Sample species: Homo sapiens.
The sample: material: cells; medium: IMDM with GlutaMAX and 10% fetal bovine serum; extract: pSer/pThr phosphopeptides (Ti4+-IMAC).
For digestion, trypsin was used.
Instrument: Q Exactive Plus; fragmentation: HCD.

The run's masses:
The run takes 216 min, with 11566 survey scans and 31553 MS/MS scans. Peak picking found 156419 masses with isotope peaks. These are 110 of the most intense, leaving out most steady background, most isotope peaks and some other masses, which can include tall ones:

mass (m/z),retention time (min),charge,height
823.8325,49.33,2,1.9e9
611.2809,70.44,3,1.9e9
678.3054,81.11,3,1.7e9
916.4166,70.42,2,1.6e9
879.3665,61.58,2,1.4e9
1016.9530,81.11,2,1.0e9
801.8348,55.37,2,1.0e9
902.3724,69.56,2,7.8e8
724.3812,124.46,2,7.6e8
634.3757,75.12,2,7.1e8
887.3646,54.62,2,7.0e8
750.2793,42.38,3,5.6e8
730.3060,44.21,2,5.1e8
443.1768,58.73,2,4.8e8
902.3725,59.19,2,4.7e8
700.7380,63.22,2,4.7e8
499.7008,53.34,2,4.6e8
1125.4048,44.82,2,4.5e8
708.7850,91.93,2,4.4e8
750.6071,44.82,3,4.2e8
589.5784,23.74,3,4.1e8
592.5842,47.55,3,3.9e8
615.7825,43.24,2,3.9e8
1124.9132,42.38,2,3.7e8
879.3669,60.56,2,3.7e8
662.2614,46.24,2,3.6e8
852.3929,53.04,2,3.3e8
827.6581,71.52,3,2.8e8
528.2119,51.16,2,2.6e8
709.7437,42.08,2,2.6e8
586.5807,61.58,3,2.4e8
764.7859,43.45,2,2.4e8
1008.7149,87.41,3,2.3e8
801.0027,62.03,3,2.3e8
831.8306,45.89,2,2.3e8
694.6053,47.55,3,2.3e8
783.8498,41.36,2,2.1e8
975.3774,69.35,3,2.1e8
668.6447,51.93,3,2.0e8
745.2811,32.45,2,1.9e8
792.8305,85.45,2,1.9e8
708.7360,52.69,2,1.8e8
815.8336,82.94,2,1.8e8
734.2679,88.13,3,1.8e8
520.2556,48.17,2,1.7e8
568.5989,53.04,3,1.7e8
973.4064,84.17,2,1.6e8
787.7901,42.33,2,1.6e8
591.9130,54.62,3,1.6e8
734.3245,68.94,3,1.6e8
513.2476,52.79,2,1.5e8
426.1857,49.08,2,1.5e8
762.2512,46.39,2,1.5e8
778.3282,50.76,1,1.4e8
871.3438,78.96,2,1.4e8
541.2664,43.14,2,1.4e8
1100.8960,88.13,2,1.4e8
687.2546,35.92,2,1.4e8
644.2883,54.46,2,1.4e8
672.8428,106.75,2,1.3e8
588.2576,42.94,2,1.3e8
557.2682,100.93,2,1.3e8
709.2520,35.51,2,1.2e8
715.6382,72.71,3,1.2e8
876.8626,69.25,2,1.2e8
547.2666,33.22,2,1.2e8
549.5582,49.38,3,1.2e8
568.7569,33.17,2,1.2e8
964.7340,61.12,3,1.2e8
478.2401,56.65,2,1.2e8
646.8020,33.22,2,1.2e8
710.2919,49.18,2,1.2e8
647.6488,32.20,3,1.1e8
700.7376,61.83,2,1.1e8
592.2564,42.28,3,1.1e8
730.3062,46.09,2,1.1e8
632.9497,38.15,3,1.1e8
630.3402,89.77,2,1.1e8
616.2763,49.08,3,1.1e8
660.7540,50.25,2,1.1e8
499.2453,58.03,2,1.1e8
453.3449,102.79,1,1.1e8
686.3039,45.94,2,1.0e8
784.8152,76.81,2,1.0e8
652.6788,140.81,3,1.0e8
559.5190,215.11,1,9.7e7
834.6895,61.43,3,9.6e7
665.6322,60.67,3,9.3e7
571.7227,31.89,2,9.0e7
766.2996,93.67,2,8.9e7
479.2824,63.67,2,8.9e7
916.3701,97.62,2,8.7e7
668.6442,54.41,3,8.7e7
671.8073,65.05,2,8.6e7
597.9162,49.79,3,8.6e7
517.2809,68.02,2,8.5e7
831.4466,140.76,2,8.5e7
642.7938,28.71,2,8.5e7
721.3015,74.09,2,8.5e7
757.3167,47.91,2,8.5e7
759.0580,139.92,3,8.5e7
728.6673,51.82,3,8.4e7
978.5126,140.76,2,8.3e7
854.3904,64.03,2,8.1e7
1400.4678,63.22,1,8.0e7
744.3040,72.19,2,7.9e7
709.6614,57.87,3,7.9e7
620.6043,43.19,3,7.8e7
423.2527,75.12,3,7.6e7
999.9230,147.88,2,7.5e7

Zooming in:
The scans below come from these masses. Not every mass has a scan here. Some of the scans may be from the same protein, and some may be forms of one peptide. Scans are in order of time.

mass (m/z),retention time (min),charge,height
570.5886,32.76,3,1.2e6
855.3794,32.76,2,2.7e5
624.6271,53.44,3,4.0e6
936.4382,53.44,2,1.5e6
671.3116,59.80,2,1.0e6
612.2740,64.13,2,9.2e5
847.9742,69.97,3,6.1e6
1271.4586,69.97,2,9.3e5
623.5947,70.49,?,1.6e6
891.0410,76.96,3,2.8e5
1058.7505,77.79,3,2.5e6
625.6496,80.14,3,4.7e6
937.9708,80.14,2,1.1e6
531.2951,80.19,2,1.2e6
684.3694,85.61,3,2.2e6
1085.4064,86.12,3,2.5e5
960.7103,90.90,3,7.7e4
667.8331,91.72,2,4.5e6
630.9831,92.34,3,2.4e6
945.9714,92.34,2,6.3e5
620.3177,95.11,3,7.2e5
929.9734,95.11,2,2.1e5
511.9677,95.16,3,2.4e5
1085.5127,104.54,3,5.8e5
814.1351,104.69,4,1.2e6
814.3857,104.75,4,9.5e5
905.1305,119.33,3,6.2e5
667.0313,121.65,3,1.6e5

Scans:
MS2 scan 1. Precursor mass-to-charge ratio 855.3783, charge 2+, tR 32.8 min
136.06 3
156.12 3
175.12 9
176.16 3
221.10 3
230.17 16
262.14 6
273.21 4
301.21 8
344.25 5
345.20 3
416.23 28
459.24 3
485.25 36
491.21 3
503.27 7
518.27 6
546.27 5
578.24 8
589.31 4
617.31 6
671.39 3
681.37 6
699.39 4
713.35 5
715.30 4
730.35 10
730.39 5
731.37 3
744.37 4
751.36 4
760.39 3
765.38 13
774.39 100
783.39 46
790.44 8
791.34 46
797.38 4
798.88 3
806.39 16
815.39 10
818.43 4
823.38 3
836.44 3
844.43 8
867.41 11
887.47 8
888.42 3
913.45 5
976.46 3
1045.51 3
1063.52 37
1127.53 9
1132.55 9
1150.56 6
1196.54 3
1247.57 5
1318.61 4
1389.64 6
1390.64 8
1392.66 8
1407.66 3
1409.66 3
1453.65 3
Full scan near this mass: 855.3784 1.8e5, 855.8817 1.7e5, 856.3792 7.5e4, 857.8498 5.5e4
Fragment assignments: y1 +R at 175.12, y4 +QQS at 518.27, y9 at 1127.53, b1 +(tmt)-A at 301.21, b2 +D at 416.23, y6-CH4SO at 730.35, y7-CH4SO at 867.41, y9-CH4SO at 1063.52, y10-H3PO4 at 1196.54, b3-H3PO4 at 485.25, b5-H3PO4 at 681.37, b6-H3PO4 at 818.43, a1 at 273.21, p-H3PO4 2+ at 806.39, p-CH4SO 2+ at 823.38, whole tag at 230.17
Leading candidate: (tmt)-ADS(ph)PVHM(ox)EQQSR
Estimated probability: 98%
Not ruled out: none found
Source protein: Mediator of RNA polymerase II transcription subunit 26 (MED26, O95402)

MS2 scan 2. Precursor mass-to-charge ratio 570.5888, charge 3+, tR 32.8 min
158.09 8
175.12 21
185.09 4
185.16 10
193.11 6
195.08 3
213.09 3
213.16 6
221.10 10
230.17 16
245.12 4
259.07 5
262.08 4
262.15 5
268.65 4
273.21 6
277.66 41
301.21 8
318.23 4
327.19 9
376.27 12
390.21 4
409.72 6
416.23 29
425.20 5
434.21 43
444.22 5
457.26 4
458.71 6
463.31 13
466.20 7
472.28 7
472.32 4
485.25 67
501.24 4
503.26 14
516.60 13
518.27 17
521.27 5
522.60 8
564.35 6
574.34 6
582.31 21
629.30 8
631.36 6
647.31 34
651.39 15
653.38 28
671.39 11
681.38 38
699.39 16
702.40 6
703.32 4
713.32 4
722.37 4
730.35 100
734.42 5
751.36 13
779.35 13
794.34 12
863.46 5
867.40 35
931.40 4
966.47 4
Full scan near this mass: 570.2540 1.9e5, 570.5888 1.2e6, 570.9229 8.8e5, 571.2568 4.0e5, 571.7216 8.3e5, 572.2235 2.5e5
The same neutral mass as scan 1, in a different charge state and at about the same time. Recurring here: scan 1's b1, b2, y1 and y4.
Fragment assignments: y1 +R at 175.12, y2 +S at 262.15, y3 +Q at 390.21, y4 +Q at 518.27, y5 +E at 647.31, y6 +M(ox) at 794.34, y7 +H at 931.40, y7 2+ at 466.20, b1 +(tmt)-A at 301.21, b2 +D at 416.23, b5 +S(ph)PV at 779.35, b6 2+ +H at 458.71, y1-NH3 at 158.09, y2-NH3 at 245.12, y4-NH3 at 501.24, y5-H2O at 629.30, y6-CH4SO at 730.35, y7-CH4SO at 867.40, y7-CH4SO 2+ at 434.21, y8-CH4SO at 966.47, b3-H3PO4 at 485.25, b4-H3PO4 at 582.31, b5-H3PO4 at 681.38, b6-H3PO4 2+ at 409.72, a1 at 273.21, a5 at 751.36, whole tag at 230.17
Leading candidate: (tmt)-ADS(ph)PVHM(ox)EQQSR
Estimated probability: 99%
Not ruled out: none found
Source protein: Mediator of RNA polymerase II transcription subunit 26 (MED26, O95402)

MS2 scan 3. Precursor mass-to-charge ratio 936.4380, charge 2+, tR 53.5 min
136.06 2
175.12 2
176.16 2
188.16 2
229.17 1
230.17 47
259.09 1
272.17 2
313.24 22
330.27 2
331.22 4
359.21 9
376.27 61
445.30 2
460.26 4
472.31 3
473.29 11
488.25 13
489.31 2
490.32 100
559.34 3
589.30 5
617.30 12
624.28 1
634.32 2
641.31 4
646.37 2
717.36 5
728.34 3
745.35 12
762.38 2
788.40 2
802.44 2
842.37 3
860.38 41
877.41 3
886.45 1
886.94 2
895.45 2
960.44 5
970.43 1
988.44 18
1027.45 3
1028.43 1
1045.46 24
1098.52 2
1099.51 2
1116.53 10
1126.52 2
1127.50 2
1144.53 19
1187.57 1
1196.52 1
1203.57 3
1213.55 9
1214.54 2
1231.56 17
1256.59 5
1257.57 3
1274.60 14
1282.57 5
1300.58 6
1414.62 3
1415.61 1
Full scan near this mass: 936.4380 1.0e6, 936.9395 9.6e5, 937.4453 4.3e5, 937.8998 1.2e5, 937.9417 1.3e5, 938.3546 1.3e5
Fragment assignments: y1 +K(tmt) at 376.27, y2 +N at 490.32, y3 +C(triox) at 641.31, y4 +S at 728.34, b1 +(tmt)-E at 359.21, b2 +E at 488.25, b3 +E at 617.30, b4 +Q at 745.35, b5 +D at 860.38, b6 +Q at 988.44, b7 +G at 1045.46, b8 +V at 1144.53, b9 +S at 1231.56, y2-H2O at 472.31, y2-NH3 at 473.29, y3-NH3 at 624.28, b5-H2O at 842.37, b6-H2O at 970.43, b7-H2O at 1027.45, b7-NH3 at 1028.43, b8-H2O at 1126.52, b9-H2O at 1213.55, b9-NH3 at 1214.54, a1 at 331.22, a2 at 460.26, a3 at 589.30, a4 at 717.36, a6 at 960.44, a8 at 1116.53, a9 at 1203.57, EE internal at 259.09, whole tag at 230.17
Leading candidate: (tmt)-EEEQDQGVSC(triox)NK(tmt)
Estimated probability: 90%
Not ruled out: none found
Source protein: AT-rich interactive domain-containing protein 1A (ARID1A, O14497)

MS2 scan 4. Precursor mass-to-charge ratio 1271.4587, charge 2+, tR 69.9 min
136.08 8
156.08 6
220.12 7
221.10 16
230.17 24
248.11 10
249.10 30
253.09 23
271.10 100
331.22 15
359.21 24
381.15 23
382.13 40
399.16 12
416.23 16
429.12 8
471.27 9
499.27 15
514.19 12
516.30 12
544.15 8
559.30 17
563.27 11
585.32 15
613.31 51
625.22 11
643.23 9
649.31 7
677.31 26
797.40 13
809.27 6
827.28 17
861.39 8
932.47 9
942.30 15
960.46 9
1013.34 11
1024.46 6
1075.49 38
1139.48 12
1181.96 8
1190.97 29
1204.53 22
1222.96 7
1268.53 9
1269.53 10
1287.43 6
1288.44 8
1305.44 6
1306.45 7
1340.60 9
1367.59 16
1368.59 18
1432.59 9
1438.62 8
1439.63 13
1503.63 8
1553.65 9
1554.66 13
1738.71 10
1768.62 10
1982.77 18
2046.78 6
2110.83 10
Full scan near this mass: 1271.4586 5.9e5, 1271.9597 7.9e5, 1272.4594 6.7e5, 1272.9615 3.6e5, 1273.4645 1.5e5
Fragment assignments: y2 +HD at 271.10, y3 +Q at 399.16, y4 +D at 514.19, y5 +E at 643.23, b1 +(tmt)-E at 359.21, b2 +G at 416.23, b3 +M(ox) at 563.27, b4 +N at 677.31, b6 +PS at 861.39, b7 +Y at 1024.46, b8 +D at 1139.48, b9 +E at 1268.53, y2-H2O at 253.09, y3-H2O at 381.15, y3-NH3 at 382.13, y5-H2O at 625.22, y7-H3PO4 at 827.28, y8-H3PO4 at 942.30, y9-H3PO4 at 1013.34, y11-H3PO4 at 1305.44, b3-CH4SO at 499.27, b4-CH4SO at 613.31, b6-CH4SO at 797.40, b7-CH4SO at 960.46, b8-CH4SO at 1075.49, b9-CH4SO at 1204.53, b10-CH4SO at 1367.59, b11-CH4SO at 1438.62, b12-CH4SO at 1553.65, a1 at 331.22, a4 at 649.31, Imm-Y at 136.08, whole tag at 230.17, b9 iso1 at 1269.53, y11-H3PO4 iso1 at 1306.45, b10-CH4SO iso1 at 1368.59, b11-CH4SO iso1 at 1439.63, b12-CH4SO iso1 at 1554.66
Leading candidate: (tmt)-EGM(ox)NPSYDEYADS(ph)DEDQHD
Estimated probability: 99%
Not ruled out: none found
Source protein: FACT complex subunit SSRP1 (SSRP1, Q08945)

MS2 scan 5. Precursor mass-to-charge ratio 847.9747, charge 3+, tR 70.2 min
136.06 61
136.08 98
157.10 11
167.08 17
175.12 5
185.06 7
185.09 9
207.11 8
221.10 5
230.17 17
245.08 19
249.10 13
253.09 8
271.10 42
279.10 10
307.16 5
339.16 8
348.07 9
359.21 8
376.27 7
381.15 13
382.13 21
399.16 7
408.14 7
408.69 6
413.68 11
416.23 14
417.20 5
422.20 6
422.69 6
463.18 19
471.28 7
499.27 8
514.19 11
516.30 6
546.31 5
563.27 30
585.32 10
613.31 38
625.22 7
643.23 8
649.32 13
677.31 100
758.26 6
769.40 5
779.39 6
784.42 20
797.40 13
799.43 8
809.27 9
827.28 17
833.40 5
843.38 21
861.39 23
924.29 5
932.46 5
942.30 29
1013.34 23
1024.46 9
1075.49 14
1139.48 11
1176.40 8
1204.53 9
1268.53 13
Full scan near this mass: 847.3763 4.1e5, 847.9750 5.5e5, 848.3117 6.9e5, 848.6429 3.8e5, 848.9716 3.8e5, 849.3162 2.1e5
Same neutral mass as scan 4, at another charge and at about the same time. The peaks in common include that scan's b6, b7, b8, b9, y2, y3, y4 and y5.
Fragment assignments: y2 +HD at 271.10, y3 +Q at 399.16, y4 +D at 514.19, y5 +E at 643.23, y6 +D at 758.26, b1 +(tmt)-E at 359.21, b2 +G at 416.23, b3 +M(ox) at 563.27, b4 +N at 677.31, b6 +PS at 861.39, b7 +Y at 1024.46, b8 +D at 1139.48, b9 +E at 1268.53, y2-H2O at 253.09, y3-H2O at 381.15, y3-NH3 at 382.13, y5-H2O at 625.22, y7-H3PO4 at 827.28, y8-H3PO4 at 942.30, y9-H3PO4 at 1013.34, y10-H3PO4 at 1176.40, y15-H2O 2+ at 924.29, b3-CH4SO at 499.27, b4-CH4SO at 613.31, b6-CH4SO at 797.40, b6-H2O at 843.38, b8-CH4SO at 1075.49, b9-CH4SO at 1204.53, a4 at 649.32, a6 at 833.40, PS-CO internal at 157.10, PS-H2O internal at 167.08, PS internal at 185.09, DE internal at 245.08, YD internal at 279.10, YDE internal at 408.14, PSYD internal at 463.18, Imm-Y at 136.08, whole tag at 230.17
Leading candidate: (tmt)-EGM(ox)NPSYDEYADS(ph)DEDQHD
Estimated probability: 99%
Not ruled out: none found
Source protein: FACT complex subunit SSRP1 (SSRP1, Q08945)

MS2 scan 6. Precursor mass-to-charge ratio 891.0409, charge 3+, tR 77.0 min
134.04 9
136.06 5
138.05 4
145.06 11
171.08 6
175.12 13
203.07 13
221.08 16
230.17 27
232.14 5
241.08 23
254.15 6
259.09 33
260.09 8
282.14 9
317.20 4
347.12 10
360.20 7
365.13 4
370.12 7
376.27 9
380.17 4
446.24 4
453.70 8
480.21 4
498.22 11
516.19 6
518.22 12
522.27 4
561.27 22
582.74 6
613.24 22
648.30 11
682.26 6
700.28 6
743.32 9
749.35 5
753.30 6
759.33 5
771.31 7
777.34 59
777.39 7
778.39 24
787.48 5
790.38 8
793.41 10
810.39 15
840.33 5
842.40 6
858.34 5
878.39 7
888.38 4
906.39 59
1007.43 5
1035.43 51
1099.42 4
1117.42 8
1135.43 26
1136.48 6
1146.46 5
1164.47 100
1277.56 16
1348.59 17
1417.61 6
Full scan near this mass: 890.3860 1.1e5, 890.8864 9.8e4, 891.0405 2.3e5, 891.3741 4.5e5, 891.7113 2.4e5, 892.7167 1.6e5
Fragment assignments: y1 +D at 134.04, y2 +S at 221.08, y4 +SG at 365.13, y12 at 1135.43, b1 +(tmt)-S at 317.20, b2 +E at 446.24, b3 +D at 561.27, b4 +S at 648.30, b5 +E at 777.34, b6 +E at 906.39, b7 +E at 1035.43, b8 +E at 1164.47, b9 +L at 1277.56, b10 +A at 1348.59, y2-H2O at 203.07, y3-H2O at 260.09, y4-H2O at 347.12, y12-H2O at 1117.42, b5-H2O at 759.33, b6-H2O at 888.38, b8-H2O at 1146.46, b11-H2O at 1417.61, a5 at 749.35, a6 at 878.39, a7 at 1007.43, a8 at 1136.48, SG internal at 145.06, EE-H2O internal at 241.08, EE internal at 259.09, PPS internal at 282.14, PPSSE internal at 498.22, PSSED internal at 516.19, PPSSED internal at 613.24, whole tag at 230.17
Leading candidate: (tmt)-SEDSEEEELASTPPSSEDSASGSD
Estimated probability: 99%
Not ruled out: none found
Source protein: FACT complex subunit SSRP1 (SSRP1, Q08945)

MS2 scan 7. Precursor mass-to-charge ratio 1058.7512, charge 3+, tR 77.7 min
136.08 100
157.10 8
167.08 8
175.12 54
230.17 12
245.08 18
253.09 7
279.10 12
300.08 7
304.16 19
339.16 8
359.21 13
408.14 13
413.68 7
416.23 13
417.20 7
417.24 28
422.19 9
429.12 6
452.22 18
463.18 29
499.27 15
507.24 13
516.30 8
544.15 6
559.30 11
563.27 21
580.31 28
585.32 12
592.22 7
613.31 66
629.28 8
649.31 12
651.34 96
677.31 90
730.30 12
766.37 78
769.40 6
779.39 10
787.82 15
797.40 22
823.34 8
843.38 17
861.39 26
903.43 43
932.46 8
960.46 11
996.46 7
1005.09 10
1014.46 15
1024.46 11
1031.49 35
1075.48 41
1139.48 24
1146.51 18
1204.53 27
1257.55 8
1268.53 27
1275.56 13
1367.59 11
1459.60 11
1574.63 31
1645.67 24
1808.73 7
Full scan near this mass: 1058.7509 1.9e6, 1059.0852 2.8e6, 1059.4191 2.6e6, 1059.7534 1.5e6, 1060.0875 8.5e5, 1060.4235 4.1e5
Relative to scan 4, the neutral mass is about 632.33 Da heavier. Recurring here: scan 4's b1, b2, b3, b4, b6, b7, b8 and b9. Shifted by that mass: that scan's y2 to 903.43 (y7 here), y3 to 1031.49 (y8 here), y4 to 1146.51 (y9 here), y5 to 1275.56 (y10 here).
Fragment assignments: y1 +R at 175.12, y2 +E at 304.16, y3 +L at 417.24, y4 +Y at 580.31, y5 +A at 651.34, y6 +D at 766.37, y7 +H at 903.43, y7 2+ at 452.22, y8 +Q at 1031.49, y9 +D at 1146.51, y10 +E at 1275.56, b1 +(tmt)-E at 359.21, b2 +G at 416.23, b3 +M(ox) at 563.27, b4 +N at 677.31, b6 +PS at 861.39, b7 +Y at 1024.46, b8 +D at 1139.48, b9 +E at 1268.53, y8-NH3 at 1014.46, y8-H2O 2+ at 507.24, y10-H2O at 1257.55, y10-H2O 2+ at 629.28, y12-H3PO4 at 1459.60, y12-H3PO4 2+ at 730.30, y13-H3PO4 at 1574.63, y13-H3PO4 2+ at 787.82, y14-H3PO4 at 1645.67, y14-H3PO4 2+ at 823.34, y15-H3PO4 at 1808.73, b3-CH4SO at 499.27, b4-CH4SO at 613.31, b6-CH4SO at 797.40, b6-H2O at 843.38, b7-CH4SO at 960.46, b8-CH4SO at 1075.48, b9-CH4SO at 1204.53, b10-CH4SO at 1367.59, a4 at 649.31, a7 at 996.46, DE internal at 245.08, HD internal at 253.09, YD internal at 279.10, YDE internal at 408.14, PSYD internal at 463.18, PSYDE internal at 592.22, Imm-Y at 136.08, whole tag at 230.17
Leading candidate: (tmt)-EGM(ox)NPSYDEYADS(ph)DEDQHDAYLER
Estimated probability: 99%
Not ruled out: none found
Source protein: FACT complex subunit SSRP1 (SSRP1, Q08945)

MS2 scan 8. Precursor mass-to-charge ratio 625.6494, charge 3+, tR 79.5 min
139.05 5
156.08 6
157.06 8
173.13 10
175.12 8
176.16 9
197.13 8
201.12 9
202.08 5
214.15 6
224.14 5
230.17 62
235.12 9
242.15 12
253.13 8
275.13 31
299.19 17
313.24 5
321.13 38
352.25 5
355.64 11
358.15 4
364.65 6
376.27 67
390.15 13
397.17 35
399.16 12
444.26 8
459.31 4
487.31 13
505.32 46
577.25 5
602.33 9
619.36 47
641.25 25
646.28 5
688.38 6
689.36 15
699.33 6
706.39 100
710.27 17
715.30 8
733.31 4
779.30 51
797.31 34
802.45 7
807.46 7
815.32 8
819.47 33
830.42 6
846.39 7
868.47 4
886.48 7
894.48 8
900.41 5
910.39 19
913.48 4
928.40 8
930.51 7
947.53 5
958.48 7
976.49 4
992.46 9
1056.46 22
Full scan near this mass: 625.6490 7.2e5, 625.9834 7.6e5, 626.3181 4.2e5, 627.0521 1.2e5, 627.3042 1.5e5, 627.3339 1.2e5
Fragment assignments: y1 +K(tmt) at 376.27, y2 +E at 505.32, y3 +N at 619.36, y4 +S at 706.39, y5 +I at 819.47, y6 +Q at 947.53, b1 +(tmt)-S(ph) at 397.17, b3 +PM(ox) at 641.25, b5 +SS at 815.32, b6 +L at 928.40, b7 +Q at 1056.46, y2-H2O at 487.31, y3-NH3 at 602.33, y4-H2O at 688.38, y4-NH3 at 689.36, y5-NH3 at 802.45, y6-NH3 at 930.51, b3-CH4SO at 577.25, b4-H2O at 710.27, b5-H2O at 797.31, b6-H3PO4 at 830.42, b6-H2O at 910.39, b7-H3PO4 at 958.48, b7-CH4SO at 992.46, a6 at 900.41, SL-CO internal at 173.13, SL internal at 201.12, SN internal at 202.08, LQ-CO internal at 214.15, LQ internal at 242.15, whole tag at 230.17
Leading candidate: (tmt)-S(ph)PM(ox)SSLQISNEK(tmt)
Estimated probability: 99%
Not ruled out: none found
Source protein: Death domain-associated protein 6 (DAXX, Q9UER7)

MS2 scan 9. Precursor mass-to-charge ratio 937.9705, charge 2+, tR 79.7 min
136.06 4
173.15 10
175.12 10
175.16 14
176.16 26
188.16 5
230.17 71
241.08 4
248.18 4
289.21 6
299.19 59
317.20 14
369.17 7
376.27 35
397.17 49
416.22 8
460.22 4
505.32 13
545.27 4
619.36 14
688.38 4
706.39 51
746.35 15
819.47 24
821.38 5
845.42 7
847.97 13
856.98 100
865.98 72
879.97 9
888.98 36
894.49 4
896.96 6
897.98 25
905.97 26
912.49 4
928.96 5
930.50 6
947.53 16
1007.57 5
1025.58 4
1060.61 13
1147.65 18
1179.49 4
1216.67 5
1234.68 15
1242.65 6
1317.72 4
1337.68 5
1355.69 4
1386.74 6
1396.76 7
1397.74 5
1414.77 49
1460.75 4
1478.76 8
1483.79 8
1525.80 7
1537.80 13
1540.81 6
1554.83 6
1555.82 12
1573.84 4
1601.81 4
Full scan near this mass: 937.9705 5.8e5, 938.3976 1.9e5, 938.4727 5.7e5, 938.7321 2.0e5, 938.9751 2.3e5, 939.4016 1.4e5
The same neutral mass as scan 8, in a different charge state and at about the same time. Recurring here: that scan's b1, y1, y2, y3, y4, y5 and y6.
Fragment assignments: y1 +K(tmt) at 376.27, y2 +E at 505.32, y3 +N at 619.36, y4 +S at 706.39, y5 +I at 819.47, y6 +Q at 947.53, y7 +L at 1060.61, y8 +S at 1147.65, y9 +S at 1234.68, y11 +PM(ox) at 1478.76, b1 +(tmt)-S(ph) at 397.17, y4-H2O at 688.38, y6-NH3 at 930.50, y9-H2O at 1216.67, y10-CH4SO at 1317.72, y11-CH4SO at 1414.77, y11-H2O at 1460.75, a1 at 369.17, p-H3PO4 2+ at 888.98, p-CH4SO 2+ at 905.97, p-H2O 2+ at 928.96, whole tag at 230.17
Leading candidate: (tmt)-S(ph)PM(ox)SSLQISNEK(tmt)
Estimated probability: 99%
Not ruled out: none found
Source protein: Death domain-associated protein 6 (DAXX, Q9UER7)

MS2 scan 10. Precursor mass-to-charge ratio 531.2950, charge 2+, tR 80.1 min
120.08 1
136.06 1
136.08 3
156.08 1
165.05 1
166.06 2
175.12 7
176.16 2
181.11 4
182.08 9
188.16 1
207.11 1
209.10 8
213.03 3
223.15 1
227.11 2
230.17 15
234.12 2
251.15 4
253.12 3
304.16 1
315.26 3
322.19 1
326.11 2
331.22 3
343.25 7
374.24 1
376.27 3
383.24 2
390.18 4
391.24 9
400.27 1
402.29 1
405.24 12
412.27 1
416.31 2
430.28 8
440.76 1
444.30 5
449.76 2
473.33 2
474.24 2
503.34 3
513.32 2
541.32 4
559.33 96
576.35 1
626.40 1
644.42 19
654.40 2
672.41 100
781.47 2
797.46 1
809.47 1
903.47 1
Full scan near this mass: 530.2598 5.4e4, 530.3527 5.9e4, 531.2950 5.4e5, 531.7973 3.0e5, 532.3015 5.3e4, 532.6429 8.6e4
Fragment assignments: y1 +Y at 182.08, y2 +A at 253.12, y3 +H at 390.18, b1 +(tmt)-L at 343.25, b2 +S at 430.28, b3 +E at 559.33, b4 +L at 672.41, b5 +H at 809.47, b5 2+ at 405.24, b6 2+ +A at 440.76, b2-H2O at 412.27, b3-H2O at 541.32, b4-H2O at 654.40, a1 at 315.26, a2 at 402.29, a4 at 644.42, a5 at 781.47, HA-CO internal at 181.11, HA internal at 209.10, LH-CO internal at 223.15, LH internal at 251.15, LHA internal at 322.19, Imm-Y at 136.08, whole tag at 230.17
Leading candidate: (tmt)-LSELHAY
Estimated probability: 99%
Not ruled out: none found
Source protein: Hemoglobin subunit zeta (HBZ, P02008) (or a close relative)

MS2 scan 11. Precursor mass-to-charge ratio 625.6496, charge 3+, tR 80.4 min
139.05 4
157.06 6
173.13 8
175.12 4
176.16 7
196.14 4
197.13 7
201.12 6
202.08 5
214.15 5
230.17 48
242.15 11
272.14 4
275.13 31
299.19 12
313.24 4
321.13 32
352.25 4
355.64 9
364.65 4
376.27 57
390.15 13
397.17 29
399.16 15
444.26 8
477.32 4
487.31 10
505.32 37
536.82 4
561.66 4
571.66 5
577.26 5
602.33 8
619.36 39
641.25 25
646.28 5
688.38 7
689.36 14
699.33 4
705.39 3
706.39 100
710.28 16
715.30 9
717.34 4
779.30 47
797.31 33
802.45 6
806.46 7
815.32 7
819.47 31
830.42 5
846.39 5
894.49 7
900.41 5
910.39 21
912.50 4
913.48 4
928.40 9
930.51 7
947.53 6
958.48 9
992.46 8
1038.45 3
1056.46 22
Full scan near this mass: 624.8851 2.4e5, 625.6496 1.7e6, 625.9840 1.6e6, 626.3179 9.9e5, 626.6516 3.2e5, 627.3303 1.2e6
The same neutral mass as scan 9, in a different charge state. Shared peaks include scan 9's b1, y1, y2, y3, y4, y5 and y6.
Fragment assignments: y1 +K(tmt) at 376.27, y2 +E at 505.32, y3 +N at 619.36, y4 +S at 706.39, y5 +I at 819.47, y6 +Q at 947.53, b1 +(tmt)-S(ph) at 397.17, b3 +PM(ox) at 641.25, b5 +SS at 815.32, b6 +L at 928.40, b7 +Q at 1056.46, y2-H2O at 487.31, y3-NH3 at 602.33, y4-H2O at 688.38, y4-NH3 at 689.36, y5-NH3 at 802.45, y6-NH3 at 930.51, b3-CH4SO at 577.26, b4-H2O at 710.28, b5-H3PO4 at 717.34, b5-H2O at 797.31, b6-H3PO4 at 830.42, b6-H2O at 910.39, b7-H3PO4 at 958.48, b7-CH4SO at 992.46, b7-H2O at 1038.45, a6 at 900.41, SL-CO internal at 173.13, SL internal at 201.12, SN internal at 202.08, LQ-CO internal at 214.15, LQ internal at 242.15, whole tag at 230.17
Leading candidate: (tmt)-S(ph)PM(ox)SSLQISNEK(tmt)
Estimated probability: 99%
Not ruled out: none found
Source protein: Death domain-associated protein 6 (DAXX, Q9UER7)

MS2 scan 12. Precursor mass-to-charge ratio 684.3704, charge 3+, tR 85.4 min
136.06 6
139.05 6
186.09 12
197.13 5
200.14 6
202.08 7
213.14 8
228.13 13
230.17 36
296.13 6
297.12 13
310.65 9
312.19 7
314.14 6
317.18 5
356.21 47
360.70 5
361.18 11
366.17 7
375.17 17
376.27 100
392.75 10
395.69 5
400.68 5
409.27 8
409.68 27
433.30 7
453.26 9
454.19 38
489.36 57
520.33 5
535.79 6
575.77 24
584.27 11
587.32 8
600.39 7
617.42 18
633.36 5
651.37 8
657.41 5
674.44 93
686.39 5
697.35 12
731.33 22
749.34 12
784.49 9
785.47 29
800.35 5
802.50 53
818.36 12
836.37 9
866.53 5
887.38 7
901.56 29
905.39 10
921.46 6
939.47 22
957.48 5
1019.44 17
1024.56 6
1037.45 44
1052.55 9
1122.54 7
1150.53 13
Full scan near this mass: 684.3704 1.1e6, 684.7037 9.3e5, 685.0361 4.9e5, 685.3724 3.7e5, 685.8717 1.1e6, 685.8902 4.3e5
Fragment assignments: y1 +K(tmt) at 376.27, y2 +I at 489.36, y3 +Q at 617.42, y4 +G at 674.44, y5 +Q at 802.50, y6 +V at 901.56, b2 +(tmt)-GS(ph) at 454.19, b5 +PPT at 749.34, b6 +S at 836.37, b8 +SN at 1037.45, b9 +I at 1150.53, y3-NH3 at 600.39, y4-NH3 at 657.41, y5-NH3 at 785.47, b2-H3PO4 at 356.21, b3-H3PO4 at 453.26, b5-H3PO4 at 651.37, b5-H2O at 731.33, b6-H2O at 818.36, b7-H2O at 905.39, b8-H3PO4 at 939.47, b8-H2O at 1019.44, b9-H3PO4 at 1052.55, a9 at 1122.54, QG internal at 186.09, NI-CO internal at 200.14, SN internal at 202.08, NI internal at 228.13, QGQ internal at 314.14, PPTSSN internal at 584.27, whole tag at 230.17
Leading candidate: (tmt)-GS(ph)PPTSSNIVQGQIK(tmt)
Estimated probability: 99%
Not ruled out: none found
Source protein: WD repeat-containing protein 7 (WDR7, Q9Y4E6)

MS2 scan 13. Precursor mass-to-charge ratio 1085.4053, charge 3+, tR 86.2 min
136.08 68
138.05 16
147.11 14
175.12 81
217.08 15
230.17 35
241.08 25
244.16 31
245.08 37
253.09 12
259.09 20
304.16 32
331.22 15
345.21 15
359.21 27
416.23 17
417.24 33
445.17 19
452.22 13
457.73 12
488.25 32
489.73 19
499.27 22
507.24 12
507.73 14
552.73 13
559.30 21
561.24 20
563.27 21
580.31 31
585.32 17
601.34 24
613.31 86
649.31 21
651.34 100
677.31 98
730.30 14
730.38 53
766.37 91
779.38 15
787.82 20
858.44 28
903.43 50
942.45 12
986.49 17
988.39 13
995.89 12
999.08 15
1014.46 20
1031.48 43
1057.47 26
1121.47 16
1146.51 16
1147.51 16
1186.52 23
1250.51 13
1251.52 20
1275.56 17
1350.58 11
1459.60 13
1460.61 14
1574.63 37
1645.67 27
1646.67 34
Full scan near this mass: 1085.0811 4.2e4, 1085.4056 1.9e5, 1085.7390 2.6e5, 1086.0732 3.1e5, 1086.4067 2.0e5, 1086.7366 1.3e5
Compared with scan 7, the neutral mass is about 79.96 Da heavier. The peaks in common include scan 7's y4, y5, y6, y7, y7 2+, y8, y9 and y10.
Fragment assignments: y1 +R at 175.12, y2 +E at 304.16, y3 +L at 417.24, y4 +Y at 580.31, y5 +A at 651.34, y6 +D at 766.37, y7 +H at 903.43, y7 2+ at 452.22, y8 +Q at 1031.48, y9 +D at 1146.51, y10 +E at 1275.56, b1 +(tmt)-E at 359.21, b2 +G at 416.23, b3 +M(ox) at 563.27, b4 +N at 677.31, y8-NH3 at 1014.46, y8-H2O 2+ at 507.24, y8-NH3 2+ at 507.73, y12-H3PO4 at 1459.60, y12-H3PO4 2+ at 730.30, y13-H3PO4 at 1574.63, y13-H3PO4 2+ at 787.82, y14-H3PO4 at 1645.67, b3-CH4SO at 499.27, b4-CH4SO at 613.31, b8-H3PO4 at 1121.47, b9-H3PO4 at 1250.51, a1 at 331.22, a4 at 649.31, DE-CO internal at 217.08, DE internal at 245.08, HD internal at 253.09, Imm-Y at 136.08, whole tag at 230.17, y9 iso1 at 1147.51, b9-H3PO4 iso1 at 1251.52, y12-H3PO4 iso1 at 1460.61, y14-H3PO4 iso1 at 1646.67
Leading candidate: (tmt)-EGM(ox)NPS(ph)YDEYADS(ph)DEDQHDAYLER
Estimated probability: 99%
Not ruled out: none found
Source protein: FACT complex subunit SSRP1 (SSRP1, Q08945)

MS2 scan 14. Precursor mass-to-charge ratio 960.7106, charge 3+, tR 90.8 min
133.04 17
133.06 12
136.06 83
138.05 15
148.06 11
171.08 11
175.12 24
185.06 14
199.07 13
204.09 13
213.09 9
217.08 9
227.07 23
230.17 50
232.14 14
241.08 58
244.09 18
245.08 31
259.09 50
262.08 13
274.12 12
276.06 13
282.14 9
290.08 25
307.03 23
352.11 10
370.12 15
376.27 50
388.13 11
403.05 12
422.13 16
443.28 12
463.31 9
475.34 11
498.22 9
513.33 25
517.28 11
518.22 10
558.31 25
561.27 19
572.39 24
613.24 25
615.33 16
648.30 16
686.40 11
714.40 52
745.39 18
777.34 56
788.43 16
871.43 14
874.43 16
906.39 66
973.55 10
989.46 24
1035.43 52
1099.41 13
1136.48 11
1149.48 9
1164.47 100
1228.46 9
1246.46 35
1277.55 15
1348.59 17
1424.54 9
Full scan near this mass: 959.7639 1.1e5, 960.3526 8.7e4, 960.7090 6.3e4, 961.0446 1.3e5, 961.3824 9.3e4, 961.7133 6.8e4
Fragment assignments: y1 +E at 148.06, b3 +(tmt)-SED at 561.27, b4 +S at 648.30, b5 +E at 777.34, b6 +E at 906.39, b7 +E at 1035.43, b8 +E at 1164.47, b9 +L at 1277.55, b10 +A at 1348.59, y2-H2O at 245.08, y13-H3PO4 at 1246.46, a8 at 1136.48, PPS internal at 282.14, EEE-H2O internal at 370.12, EEE internal at 388.13, PPSSE internal at 498.22, PPSSED internal at 613.24, whole tag at 230.17
Leading candidate: (tmt)-SEDSEEEELASTPPSSEDS(ph)ASGSDE
Estimated probability: 20%
Not ruled out: (tmt)-SEDSEEEELASTPPSSEDSAS(ph)GSDE, 15%; (tmt)-SEDSEEEELAST(ph)PPSSEDSASGSDE, 15%; (tmt)-SEDSEEEELASTPPSS(ph)EDSASGSDE, 15%
Source protein: FACT complex subunit SSRP1 (SSRP1, Q08945), if the peptide is right

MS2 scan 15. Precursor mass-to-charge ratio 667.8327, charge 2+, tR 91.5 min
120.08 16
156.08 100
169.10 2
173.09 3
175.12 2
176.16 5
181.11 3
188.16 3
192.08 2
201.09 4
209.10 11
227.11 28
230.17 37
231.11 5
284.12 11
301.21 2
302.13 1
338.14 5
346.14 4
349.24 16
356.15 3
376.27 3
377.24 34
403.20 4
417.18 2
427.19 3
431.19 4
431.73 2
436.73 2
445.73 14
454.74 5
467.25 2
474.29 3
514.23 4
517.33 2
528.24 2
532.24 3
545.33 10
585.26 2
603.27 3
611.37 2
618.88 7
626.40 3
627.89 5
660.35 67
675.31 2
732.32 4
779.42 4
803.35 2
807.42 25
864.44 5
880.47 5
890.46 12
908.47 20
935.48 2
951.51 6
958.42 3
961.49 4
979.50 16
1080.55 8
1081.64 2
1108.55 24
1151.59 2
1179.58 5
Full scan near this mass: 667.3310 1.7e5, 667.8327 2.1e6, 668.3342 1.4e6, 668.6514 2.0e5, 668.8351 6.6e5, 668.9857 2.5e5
Fragment assignments: y1 +H at 156.08, y2 +A at 227.11, y3 +E at 356.15, y4 +A at 427.19, y5 +T at 528.24, y6 +F at 675.31, y8 2+ +AD at 431.19, y9 +P at 958.42, b1 +(tmt)-F at 377.24, b2 +P at 474.29, b3 +A at 545.33, b4 +D at 660.35, b5 +F at 807.42, b6 +T at 908.47, b7 +A at 979.50, b8 +E at 1108.55, b9 +A at 1179.58, y2-H2O at 209.10, y3-H2O at 338.14, b6-H2O at 890.46, b7-H2O at 961.49, a1 at 349.24, a3 at 517.33, a5 at 779.42, a6 at 880.47, a7 at 951.51, a8 at 1080.55, a9 at 1151.59, PA internal at 169.10, TA internal at 173.09, AE internal at 201.09, PAD internal at 284.12, TAE internal at 302.13, PADFT internal at 532.24, PADFTA internal at 603.27, Imm-F at 120.08, whole tag at 230.17
Leading candidate: (tmt)-FPADFTAEAH
Estimated probability: 99%
Not ruled out: none found
Source protein: Hemoglobin subunit zeta (HBZ, P02008) (or a close relative)

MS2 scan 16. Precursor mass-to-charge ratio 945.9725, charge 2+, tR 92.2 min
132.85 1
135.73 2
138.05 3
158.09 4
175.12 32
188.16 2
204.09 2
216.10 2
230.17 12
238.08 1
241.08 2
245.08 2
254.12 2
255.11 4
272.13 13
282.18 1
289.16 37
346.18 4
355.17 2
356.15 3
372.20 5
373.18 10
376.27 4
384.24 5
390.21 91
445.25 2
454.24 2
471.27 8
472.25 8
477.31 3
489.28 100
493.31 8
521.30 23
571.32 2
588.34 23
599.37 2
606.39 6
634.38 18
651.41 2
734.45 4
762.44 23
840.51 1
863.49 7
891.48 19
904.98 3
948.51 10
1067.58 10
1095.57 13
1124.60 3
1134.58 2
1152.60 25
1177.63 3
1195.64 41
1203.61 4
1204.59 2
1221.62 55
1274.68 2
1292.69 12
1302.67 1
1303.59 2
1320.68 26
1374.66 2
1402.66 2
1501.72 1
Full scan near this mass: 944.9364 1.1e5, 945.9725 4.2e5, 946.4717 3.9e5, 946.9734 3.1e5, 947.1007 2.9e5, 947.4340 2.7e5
Fragment assignments: y1 +R at 175.12, y2 +N at 289.16, y3 +T at 390.21, y4 +V at 489.28, y5 +V at 588.34, b2 +(tmt)-PG at 384.24, b3 +H at 521.30, b4 +L at 634.38, b5 +Q at 762.44, b6 +E at 891.48, b7 +G at 948.51, b8 +F at 1095.57, b9 +G at 1152.60, b10 +C(triox) at 1303.59, b11 +V at 1402.66, b12 +V at 1501.72, y1-NH3 at 158.09, y2-NH3 at 272.13, y3-H2O at 372.20, y3-NH3 at 373.18, y4-H2O at 471.27, y4-NH3 at 472.25, y5-NH3 at 571.32, b9-H2O at 1134.58, a3 at 493.31, a4 at 606.39, a5 at 734.45, a6 at 863.49, a8 at 1067.58, a9 at 1124.60, a11 at 1374.66, TN internal at 216.10, whole tag at 230.17
Leading candidate: (tmt)-PGHLQEGFGC(triox)VVTNR
Estimated probability: 90%
Not ruled out: none found
Source protein: SERPINE1 mRNA-binding protein 1 (SERBP1, Q8NC51)

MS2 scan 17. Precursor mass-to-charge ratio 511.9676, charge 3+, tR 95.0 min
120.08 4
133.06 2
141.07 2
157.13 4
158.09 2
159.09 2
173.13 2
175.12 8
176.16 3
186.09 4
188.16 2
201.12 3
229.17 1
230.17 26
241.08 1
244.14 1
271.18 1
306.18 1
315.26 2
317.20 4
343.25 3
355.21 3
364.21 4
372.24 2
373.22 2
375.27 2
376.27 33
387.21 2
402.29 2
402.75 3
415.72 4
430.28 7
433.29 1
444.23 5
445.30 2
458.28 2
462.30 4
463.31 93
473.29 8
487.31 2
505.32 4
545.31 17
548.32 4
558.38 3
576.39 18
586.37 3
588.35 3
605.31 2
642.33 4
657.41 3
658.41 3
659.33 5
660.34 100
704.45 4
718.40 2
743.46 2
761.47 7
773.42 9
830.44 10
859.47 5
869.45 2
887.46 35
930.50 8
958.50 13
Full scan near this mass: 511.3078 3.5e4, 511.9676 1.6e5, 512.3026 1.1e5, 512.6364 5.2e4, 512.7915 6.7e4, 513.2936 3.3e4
Fragment assignments: y1 +K(tmt) at 376.27, y2 +S at 463.31, y3 +L at 576.39, y5 +GA at 704.45, y6 +G at 761.47, b1 +(tmt)-S at 317.20, b2 +I at 430.28, b3 +D at 545.31, b4 +D at 660.34, b5 +I at 773.42, b6 +G at 830.44, b7 +G at 887.46, b8 +A at 958.50, y2-H2O at 445.30, y3-H2O at 558.38, y6-H2O at 743.46, b4-H2O at 642.33, b7-H2O at 869.45, a2 at 402.29, a7 at 859.47, a8 at 930.50, LS-CO internal at 173.13, GGA internal at 186.09, LS internal at 201.12, whole tag at 230.17
Leading candidate: (tmt)-SIDDIGGALSK(tmt)
Estimated probability: 99%
Not ruled out: none found
Source protein: Hemoglobin subunit zeta (HBZ, P02008) (or a close relative)

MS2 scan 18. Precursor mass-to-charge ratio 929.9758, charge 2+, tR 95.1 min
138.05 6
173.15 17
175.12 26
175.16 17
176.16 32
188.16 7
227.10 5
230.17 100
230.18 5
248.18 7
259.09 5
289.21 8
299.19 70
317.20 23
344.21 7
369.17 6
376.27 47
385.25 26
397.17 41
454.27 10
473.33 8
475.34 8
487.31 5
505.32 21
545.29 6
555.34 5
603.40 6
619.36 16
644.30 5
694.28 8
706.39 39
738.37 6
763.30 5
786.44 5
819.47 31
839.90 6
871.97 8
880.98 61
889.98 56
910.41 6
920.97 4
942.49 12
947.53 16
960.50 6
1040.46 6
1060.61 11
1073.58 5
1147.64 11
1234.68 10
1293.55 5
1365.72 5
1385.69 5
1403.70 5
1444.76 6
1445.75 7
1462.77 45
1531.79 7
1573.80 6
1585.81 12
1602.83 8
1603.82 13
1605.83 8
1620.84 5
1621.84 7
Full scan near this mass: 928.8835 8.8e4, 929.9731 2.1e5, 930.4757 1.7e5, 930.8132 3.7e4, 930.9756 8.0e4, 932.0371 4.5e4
Against scan 8, this peptide measures about 15.99 Da lighter. Shared peaks include scan 8's b1, y1, y2, y3, y4, y5 and y6. Shifted by that mass: scan 8's b7 to 1040.46.
Fragment assignments: y1 +K(tmt) at 376.27, y2 +E at 505.32, y3 +N at 619.36, y4 +S at 706.39, y5 +I at 819.47, y6 +Q at 947.53, y7 +L at 1060.61, y8 +S at 1147.64, y9 +S at 1234.68, y10 +M at 1365.72, y11 +P at 1462.77, b1 +(tmt)-S(ph) at 397.17, b7 at 1040.46, y2-H2O at 487.31, y11-H2O at 1444.76, y11-NH3 at 1445.75, b4-H2O at 694.28, b7-H3PO4 at 942.49, b11-H3PO4 at 1385.69, a1 at 369.17, p-H3PO4 2+ at 880.98, p-H2O 2+ at 920.97, PMSSLQ internal at 644.30, whole tag at 230.17
Leading candidate: (tmt)-S(ph)PMSSLQISNEK(tmt)
Estimated probability: 99%
Not ruled out: none found
Source protein: Death domain-associated protein 6 (DAXX, Q9UER7)

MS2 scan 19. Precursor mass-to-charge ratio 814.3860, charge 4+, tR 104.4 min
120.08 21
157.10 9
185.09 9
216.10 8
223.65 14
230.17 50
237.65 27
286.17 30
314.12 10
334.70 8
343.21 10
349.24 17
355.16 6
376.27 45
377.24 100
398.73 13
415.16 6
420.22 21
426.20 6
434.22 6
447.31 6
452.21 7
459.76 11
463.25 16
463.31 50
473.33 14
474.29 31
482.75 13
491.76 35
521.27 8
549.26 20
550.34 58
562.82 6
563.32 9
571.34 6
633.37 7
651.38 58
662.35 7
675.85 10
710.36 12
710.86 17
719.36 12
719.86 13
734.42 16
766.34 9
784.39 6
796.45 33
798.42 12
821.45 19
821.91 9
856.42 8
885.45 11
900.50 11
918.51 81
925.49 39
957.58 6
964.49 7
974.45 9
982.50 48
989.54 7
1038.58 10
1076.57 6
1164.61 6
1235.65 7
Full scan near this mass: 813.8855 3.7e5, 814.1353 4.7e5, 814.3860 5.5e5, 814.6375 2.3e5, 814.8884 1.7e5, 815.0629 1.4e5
Fragment assignments: y1 +K(tmt) at 376.27, y2 +S at 463.31, y3 +S at 550.34, y4 +T at 651.38, y5 +M(ox) at 798.42, y6 +S at 885.45, y7 +P at 982.50, y7 2+ at 491.76, b1 +(tmt)-F at 377.24, b2 +P at 474.29, b3 +P at 571.34, b5 +PQ at 796.45, b6 +E at 925.49, b7 +L at 1038.58, y4-H2O at 633.37, y5-CH4SO at 734.42, y6-CH4SO at 821.45, y6-H2O 2+ at 434.22, y7-CH4SO at 918.51, y7-H2O at 964.49, y7-CH4SO 2+ at 459.76, y7-H2O 2+ at 482.75, y8-CH4SO at 989.54, y9-CH4SO at 1076.57, b9-H3PO4 at 1235.65, a1 at 349.24, PS-CO internal at 157.10, PS internal at 185.09, SQ internal at 216.10, PQE internal at 355.16, PPPQ internal at 420.22, PPQE internal at 452.21, PPPQE internal at 549.26, PPPQEL internal at 662.35, Imm-F at 120.08, whole tag at 230.17
Leading candidate: (tmt)-FPPPQELS(ph)QDSFGSQASSAPSM(ox)TSSK(tmt) as its M+2 isotope
Estimated probability: 90%
Not ruled out: (tmt)-FPPPQELSQDS(ph)FGSQASSAPSM(ox)TSSK(tmt) as its M+2 isotope, 5%
Source protein: AT-rich interactive domain-containing protein 1A (ARID1A, O14497)

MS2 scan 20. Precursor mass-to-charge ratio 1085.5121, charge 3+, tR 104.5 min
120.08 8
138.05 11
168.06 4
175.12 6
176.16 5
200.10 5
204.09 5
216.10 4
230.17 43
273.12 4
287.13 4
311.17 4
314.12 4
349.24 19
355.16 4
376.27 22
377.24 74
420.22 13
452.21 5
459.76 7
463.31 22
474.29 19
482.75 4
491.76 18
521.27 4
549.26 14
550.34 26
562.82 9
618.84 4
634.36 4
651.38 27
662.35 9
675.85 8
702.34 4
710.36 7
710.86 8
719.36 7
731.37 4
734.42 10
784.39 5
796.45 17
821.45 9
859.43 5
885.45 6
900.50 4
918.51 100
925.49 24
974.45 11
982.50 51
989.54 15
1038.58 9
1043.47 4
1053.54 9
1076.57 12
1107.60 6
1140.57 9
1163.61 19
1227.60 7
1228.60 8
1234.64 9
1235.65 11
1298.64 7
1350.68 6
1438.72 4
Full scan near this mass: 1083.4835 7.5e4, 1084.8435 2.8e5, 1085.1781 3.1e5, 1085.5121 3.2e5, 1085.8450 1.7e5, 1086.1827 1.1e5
Fragment assignments: y1 +K(tmt) at 376.27, y2 +S at 463.31, y3 +S at 550.34, y4 +T at 651.38, y6 +SM(ox) at 885.45, y7 +P at 982.50, y7 2+ at 491.76, y8 +A at 1053.54, y9 +S at 1140.57, y10 +S at 1227.60, y11 +A at 1298.64, b1 +(tmt)-F at 377.24, b2 +P at 474.29, b5 +PPQ at 796.45, b6 +E at 925.49, b7 +L at 1038.58, y4-NH3 at 634.36, y5-CH4SO at 734.42, y6-CH4SO at 821.45, y7-CH4SO at 918.51, y7-CH4SO 2+ at 459.76, y7-H2O 2+ at 482.75, y8-CH4SO at 989.54, y9-CH4SO at 1076.57, y10-CH4SO at 1163.61, y11-CH4SO at 1234.64, b8-H3PO4 at 1107.60, b9-H3PO4 at 1235.65, b10-H3PO4 at 1350.68, a1 at 349.24, QA internal at 200.10, SQ internal at 216.10, GSQ internal at 273.12, SQA internal at 287.13, PQE internal at 355.16, PPPQ internal at 420.22, PPQE internal at 452.21, PPPQE internal at 549.26, PPPQEL internal at 662.35, Imm-F at 120.08, whole tag at 230.17, y10 iso1 at 1228.60
Leading candidate: (tmt)-FPPPQELS(ph)QDSFGSQASSAPSM(ox)TSSK(tmt) as its M+2 isotope
Estimated probability: 98%
Not ruled out: none found
Source protein: AT-rich interactive domain-containing protein 1A (ARID1A, O14497)

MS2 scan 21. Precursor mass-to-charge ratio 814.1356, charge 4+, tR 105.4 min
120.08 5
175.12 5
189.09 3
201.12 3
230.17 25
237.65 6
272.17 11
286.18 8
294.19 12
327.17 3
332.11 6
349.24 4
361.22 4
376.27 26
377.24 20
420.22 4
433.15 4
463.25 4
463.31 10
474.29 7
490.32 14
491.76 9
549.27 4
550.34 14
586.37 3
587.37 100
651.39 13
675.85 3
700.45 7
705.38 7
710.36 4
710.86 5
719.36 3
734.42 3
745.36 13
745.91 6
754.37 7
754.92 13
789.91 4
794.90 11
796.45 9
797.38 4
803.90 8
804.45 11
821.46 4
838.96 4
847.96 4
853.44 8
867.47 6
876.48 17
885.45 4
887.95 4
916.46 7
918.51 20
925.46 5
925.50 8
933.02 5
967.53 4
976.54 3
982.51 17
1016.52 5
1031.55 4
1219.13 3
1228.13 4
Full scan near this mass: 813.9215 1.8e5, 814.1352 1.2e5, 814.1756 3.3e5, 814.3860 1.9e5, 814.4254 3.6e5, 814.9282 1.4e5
Fragment assignments: y1 +K(tmt) at 376.27, y2 +S at 463.31, y3 +S at 550.34, y4 +T at 651.39, y6 +SM(ox) at 885.45, y7 +P at 982.51, y7 2+ at 491.76, b1 +(tmt)-F at 377.24, b2 +P at 474.29, b5 +PPQ at 796.45, b6 +E at 925.50, y5-CH4SO at 734.42, y6-CH4SO at 821.46, y7-CH4SO at 918.51, a1 at 349.24, PPPQ internal at 420.22, PPPQE internal at 549.27, Imm-F at 120.08, whole tag at 230.17
Leading candidate: (tmt)-FPPPQELS(ph)QDSFGSQASSAPSM(ox)TSSK(tmt) as its M+1 isotope
Estimated probability: 70%
Not ruled out: (tmt)-FPPPQELSQDS(ph)FGSQASSAPSM(ox)TSSK(tmt) as its M+1 isotope, 10%
Source protein: AT-rich interactive domain-containing protein 1A (ARID1A, O14497), if the peptide is right

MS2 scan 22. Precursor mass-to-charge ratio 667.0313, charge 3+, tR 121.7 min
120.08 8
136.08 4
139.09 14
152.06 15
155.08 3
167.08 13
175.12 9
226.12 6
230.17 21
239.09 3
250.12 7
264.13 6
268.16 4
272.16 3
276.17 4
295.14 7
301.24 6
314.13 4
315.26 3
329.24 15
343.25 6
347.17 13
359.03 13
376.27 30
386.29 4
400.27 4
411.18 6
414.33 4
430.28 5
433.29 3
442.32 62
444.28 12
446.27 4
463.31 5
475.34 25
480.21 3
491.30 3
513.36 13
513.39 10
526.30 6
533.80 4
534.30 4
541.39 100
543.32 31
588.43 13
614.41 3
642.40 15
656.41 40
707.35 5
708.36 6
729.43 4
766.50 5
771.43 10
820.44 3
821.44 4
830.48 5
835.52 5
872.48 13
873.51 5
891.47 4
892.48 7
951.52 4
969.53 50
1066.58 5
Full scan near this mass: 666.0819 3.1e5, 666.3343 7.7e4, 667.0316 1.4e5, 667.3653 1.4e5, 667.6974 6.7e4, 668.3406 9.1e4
Fragment assignments: y1 +R at 175.12, y2 +T at 276.17, y4 +GL at 446.27, y5 +P at 543.32, y5 2+ at 272.16, y6 +L at 656.41, y7 +D at 771.43, y8 +T at 872.48, y9 +P at 969.53, y10 +P at 1066.58, y10 2+ at 533.80, b1 +(tmt)-V at 329.24, b2 +L at 442.32, b3 +V at 541.39, b5 +PQ at 766.50, y5-NH3 at 526.30, y9-H2O at 951.52, b6-H3PO4 at 835.52, a1 at 301.24, a2 at 414.33, a3 at 513.39, PG internal at 155.08, PQ internal at 226.12, LPG internal at 268.16, PTD internal at 314.13, PPTD internal at 411.18, whole tag at 230.17, y10 2+ iso1 at 534.30
Leading candidate: (tmt)-VLVPQS(ph)PPTDLPGLTR
Estimated probability: 99%
Not ruled out: none found
Source protein: Mediator of RNA polymerase II transcription subunit 26 (MED26, O95402)

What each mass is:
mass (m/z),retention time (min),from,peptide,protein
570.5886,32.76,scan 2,(tmt)-ADS(ph)PVHM(ox)EQQSR,MED26
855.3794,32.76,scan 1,(tmt)-ADS(ph)PVHM(ox)EQQSR,MED26
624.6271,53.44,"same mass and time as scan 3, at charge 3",(tmt)-EEEQDQGVSC(triox)NK(tmt),ARID1A
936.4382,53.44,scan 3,(tmt)-EEEQDQGVSC(triox)NK(tmt),ARID1A
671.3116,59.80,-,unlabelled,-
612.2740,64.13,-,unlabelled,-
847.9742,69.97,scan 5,(tmt)-EGM(ox)NPSYDEYADS(ph)DEDQHD,SSRP1
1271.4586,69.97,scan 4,(tmt)-EGM(ox)NPSYDEYADS(ph)DEDQHD,SSRP1
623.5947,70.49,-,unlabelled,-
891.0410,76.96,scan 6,(tmt)-SEDSEEEELASTPPSSEDSASGSD,SSRP1
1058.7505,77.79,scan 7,(tmt)-EGM(ox)NPSYDEYADS(ph)DEDQHDAYLER,SSRP1
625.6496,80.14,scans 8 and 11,(tmt)-S(ph)PM(ox)SSLQISNEK(tmt),DAXX
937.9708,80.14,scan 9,(tmt)-S(ph)PM(ox)SSLQISNEK(tmt),DAXX
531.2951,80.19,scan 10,(tmt)-LSELHAY,HBZ (or a close relative)
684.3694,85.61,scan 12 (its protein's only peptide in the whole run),(tmt)-GS(ph)PPTSSNIVQGQIK(tmt),WDR7 (rests on one peptide)
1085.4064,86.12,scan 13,(tmt)-EGM(ox)NPS(ph)YDEYADS(ph)DEDQHDAYLER,SSRP1
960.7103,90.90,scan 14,(tmt)-SEDSEEEELASTPPSSEDS(ph)ASGSDE (only a guess),"SSRP1, if the peptide is right"
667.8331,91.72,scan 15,(tmt)-FPADFTAEAH,HBZ (or a close relative)
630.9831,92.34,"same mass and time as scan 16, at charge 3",(tmt)-PGHLQEGFGC(triox)VVTNR,SERBP1
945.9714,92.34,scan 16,(tmt)-PGHLQEGFGC(triox)VVTNR,SERBP1
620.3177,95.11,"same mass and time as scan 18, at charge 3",(tmt)-S(ph)PMSSLQISNEK(tmt),DAXX
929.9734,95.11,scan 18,(tmt)-S(ph)PMSSLQISNEK(tmt),DAXX
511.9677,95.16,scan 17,(tmt)-SIDDIGGALSK(tmt),HBZ (or a close relative)
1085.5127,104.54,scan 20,(tmt)-FPPPQELS(ph)QDSFGSQASSAPSM(ox)TSSK(tmt) as its M+2 isotope,ARID1A
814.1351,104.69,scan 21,(tmt)-FPPPQELS(ph)QDSFGSQASSAPSM(ox)TSSK(tmt) as its M+1 isotope (uncertain),"ARID1A, if the peptide is right"
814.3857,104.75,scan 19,(tmt)-FPPPQELS(ph)QDSFGSQASSAPSM(ox)TSSK(tmt) as its M+2 isotope (site uncertain),ARID1A
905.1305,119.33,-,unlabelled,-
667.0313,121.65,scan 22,(tmt)-VLVPQS(ph)PPTDLPGLTR,MED26

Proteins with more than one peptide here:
- Scans 1, 2 and 22: 2 peptides of Mediator of RNA polymerase II transcription subunit 26 (MED26, O95402). These scans cover residues 445-456 and 530-545 of its 600 residues.
- Scans 3, 19 and 20: 2 peptides of AT-rich interactive domain-containing protein 1A (ARID1A, O14497). These scans cover residues 597-622 and 2034-2045 of its 2285 residues. Scan 21 may belong here too.
- Scans 4, 5, 6, 7 and 13: 3 peptides of FACT complex subunit SSRP1 (SSRP1, Q08945). These scans cover residues 432-455 and 685-708 of its 709 residues. Scan 14 may belong here too.
- Scans 10, 15 and 17: 3 peptides of Hemoglobin subunit zeta (HBZ, P02008). These scans cover residues 73-90 and 114-123 of its 142 residues.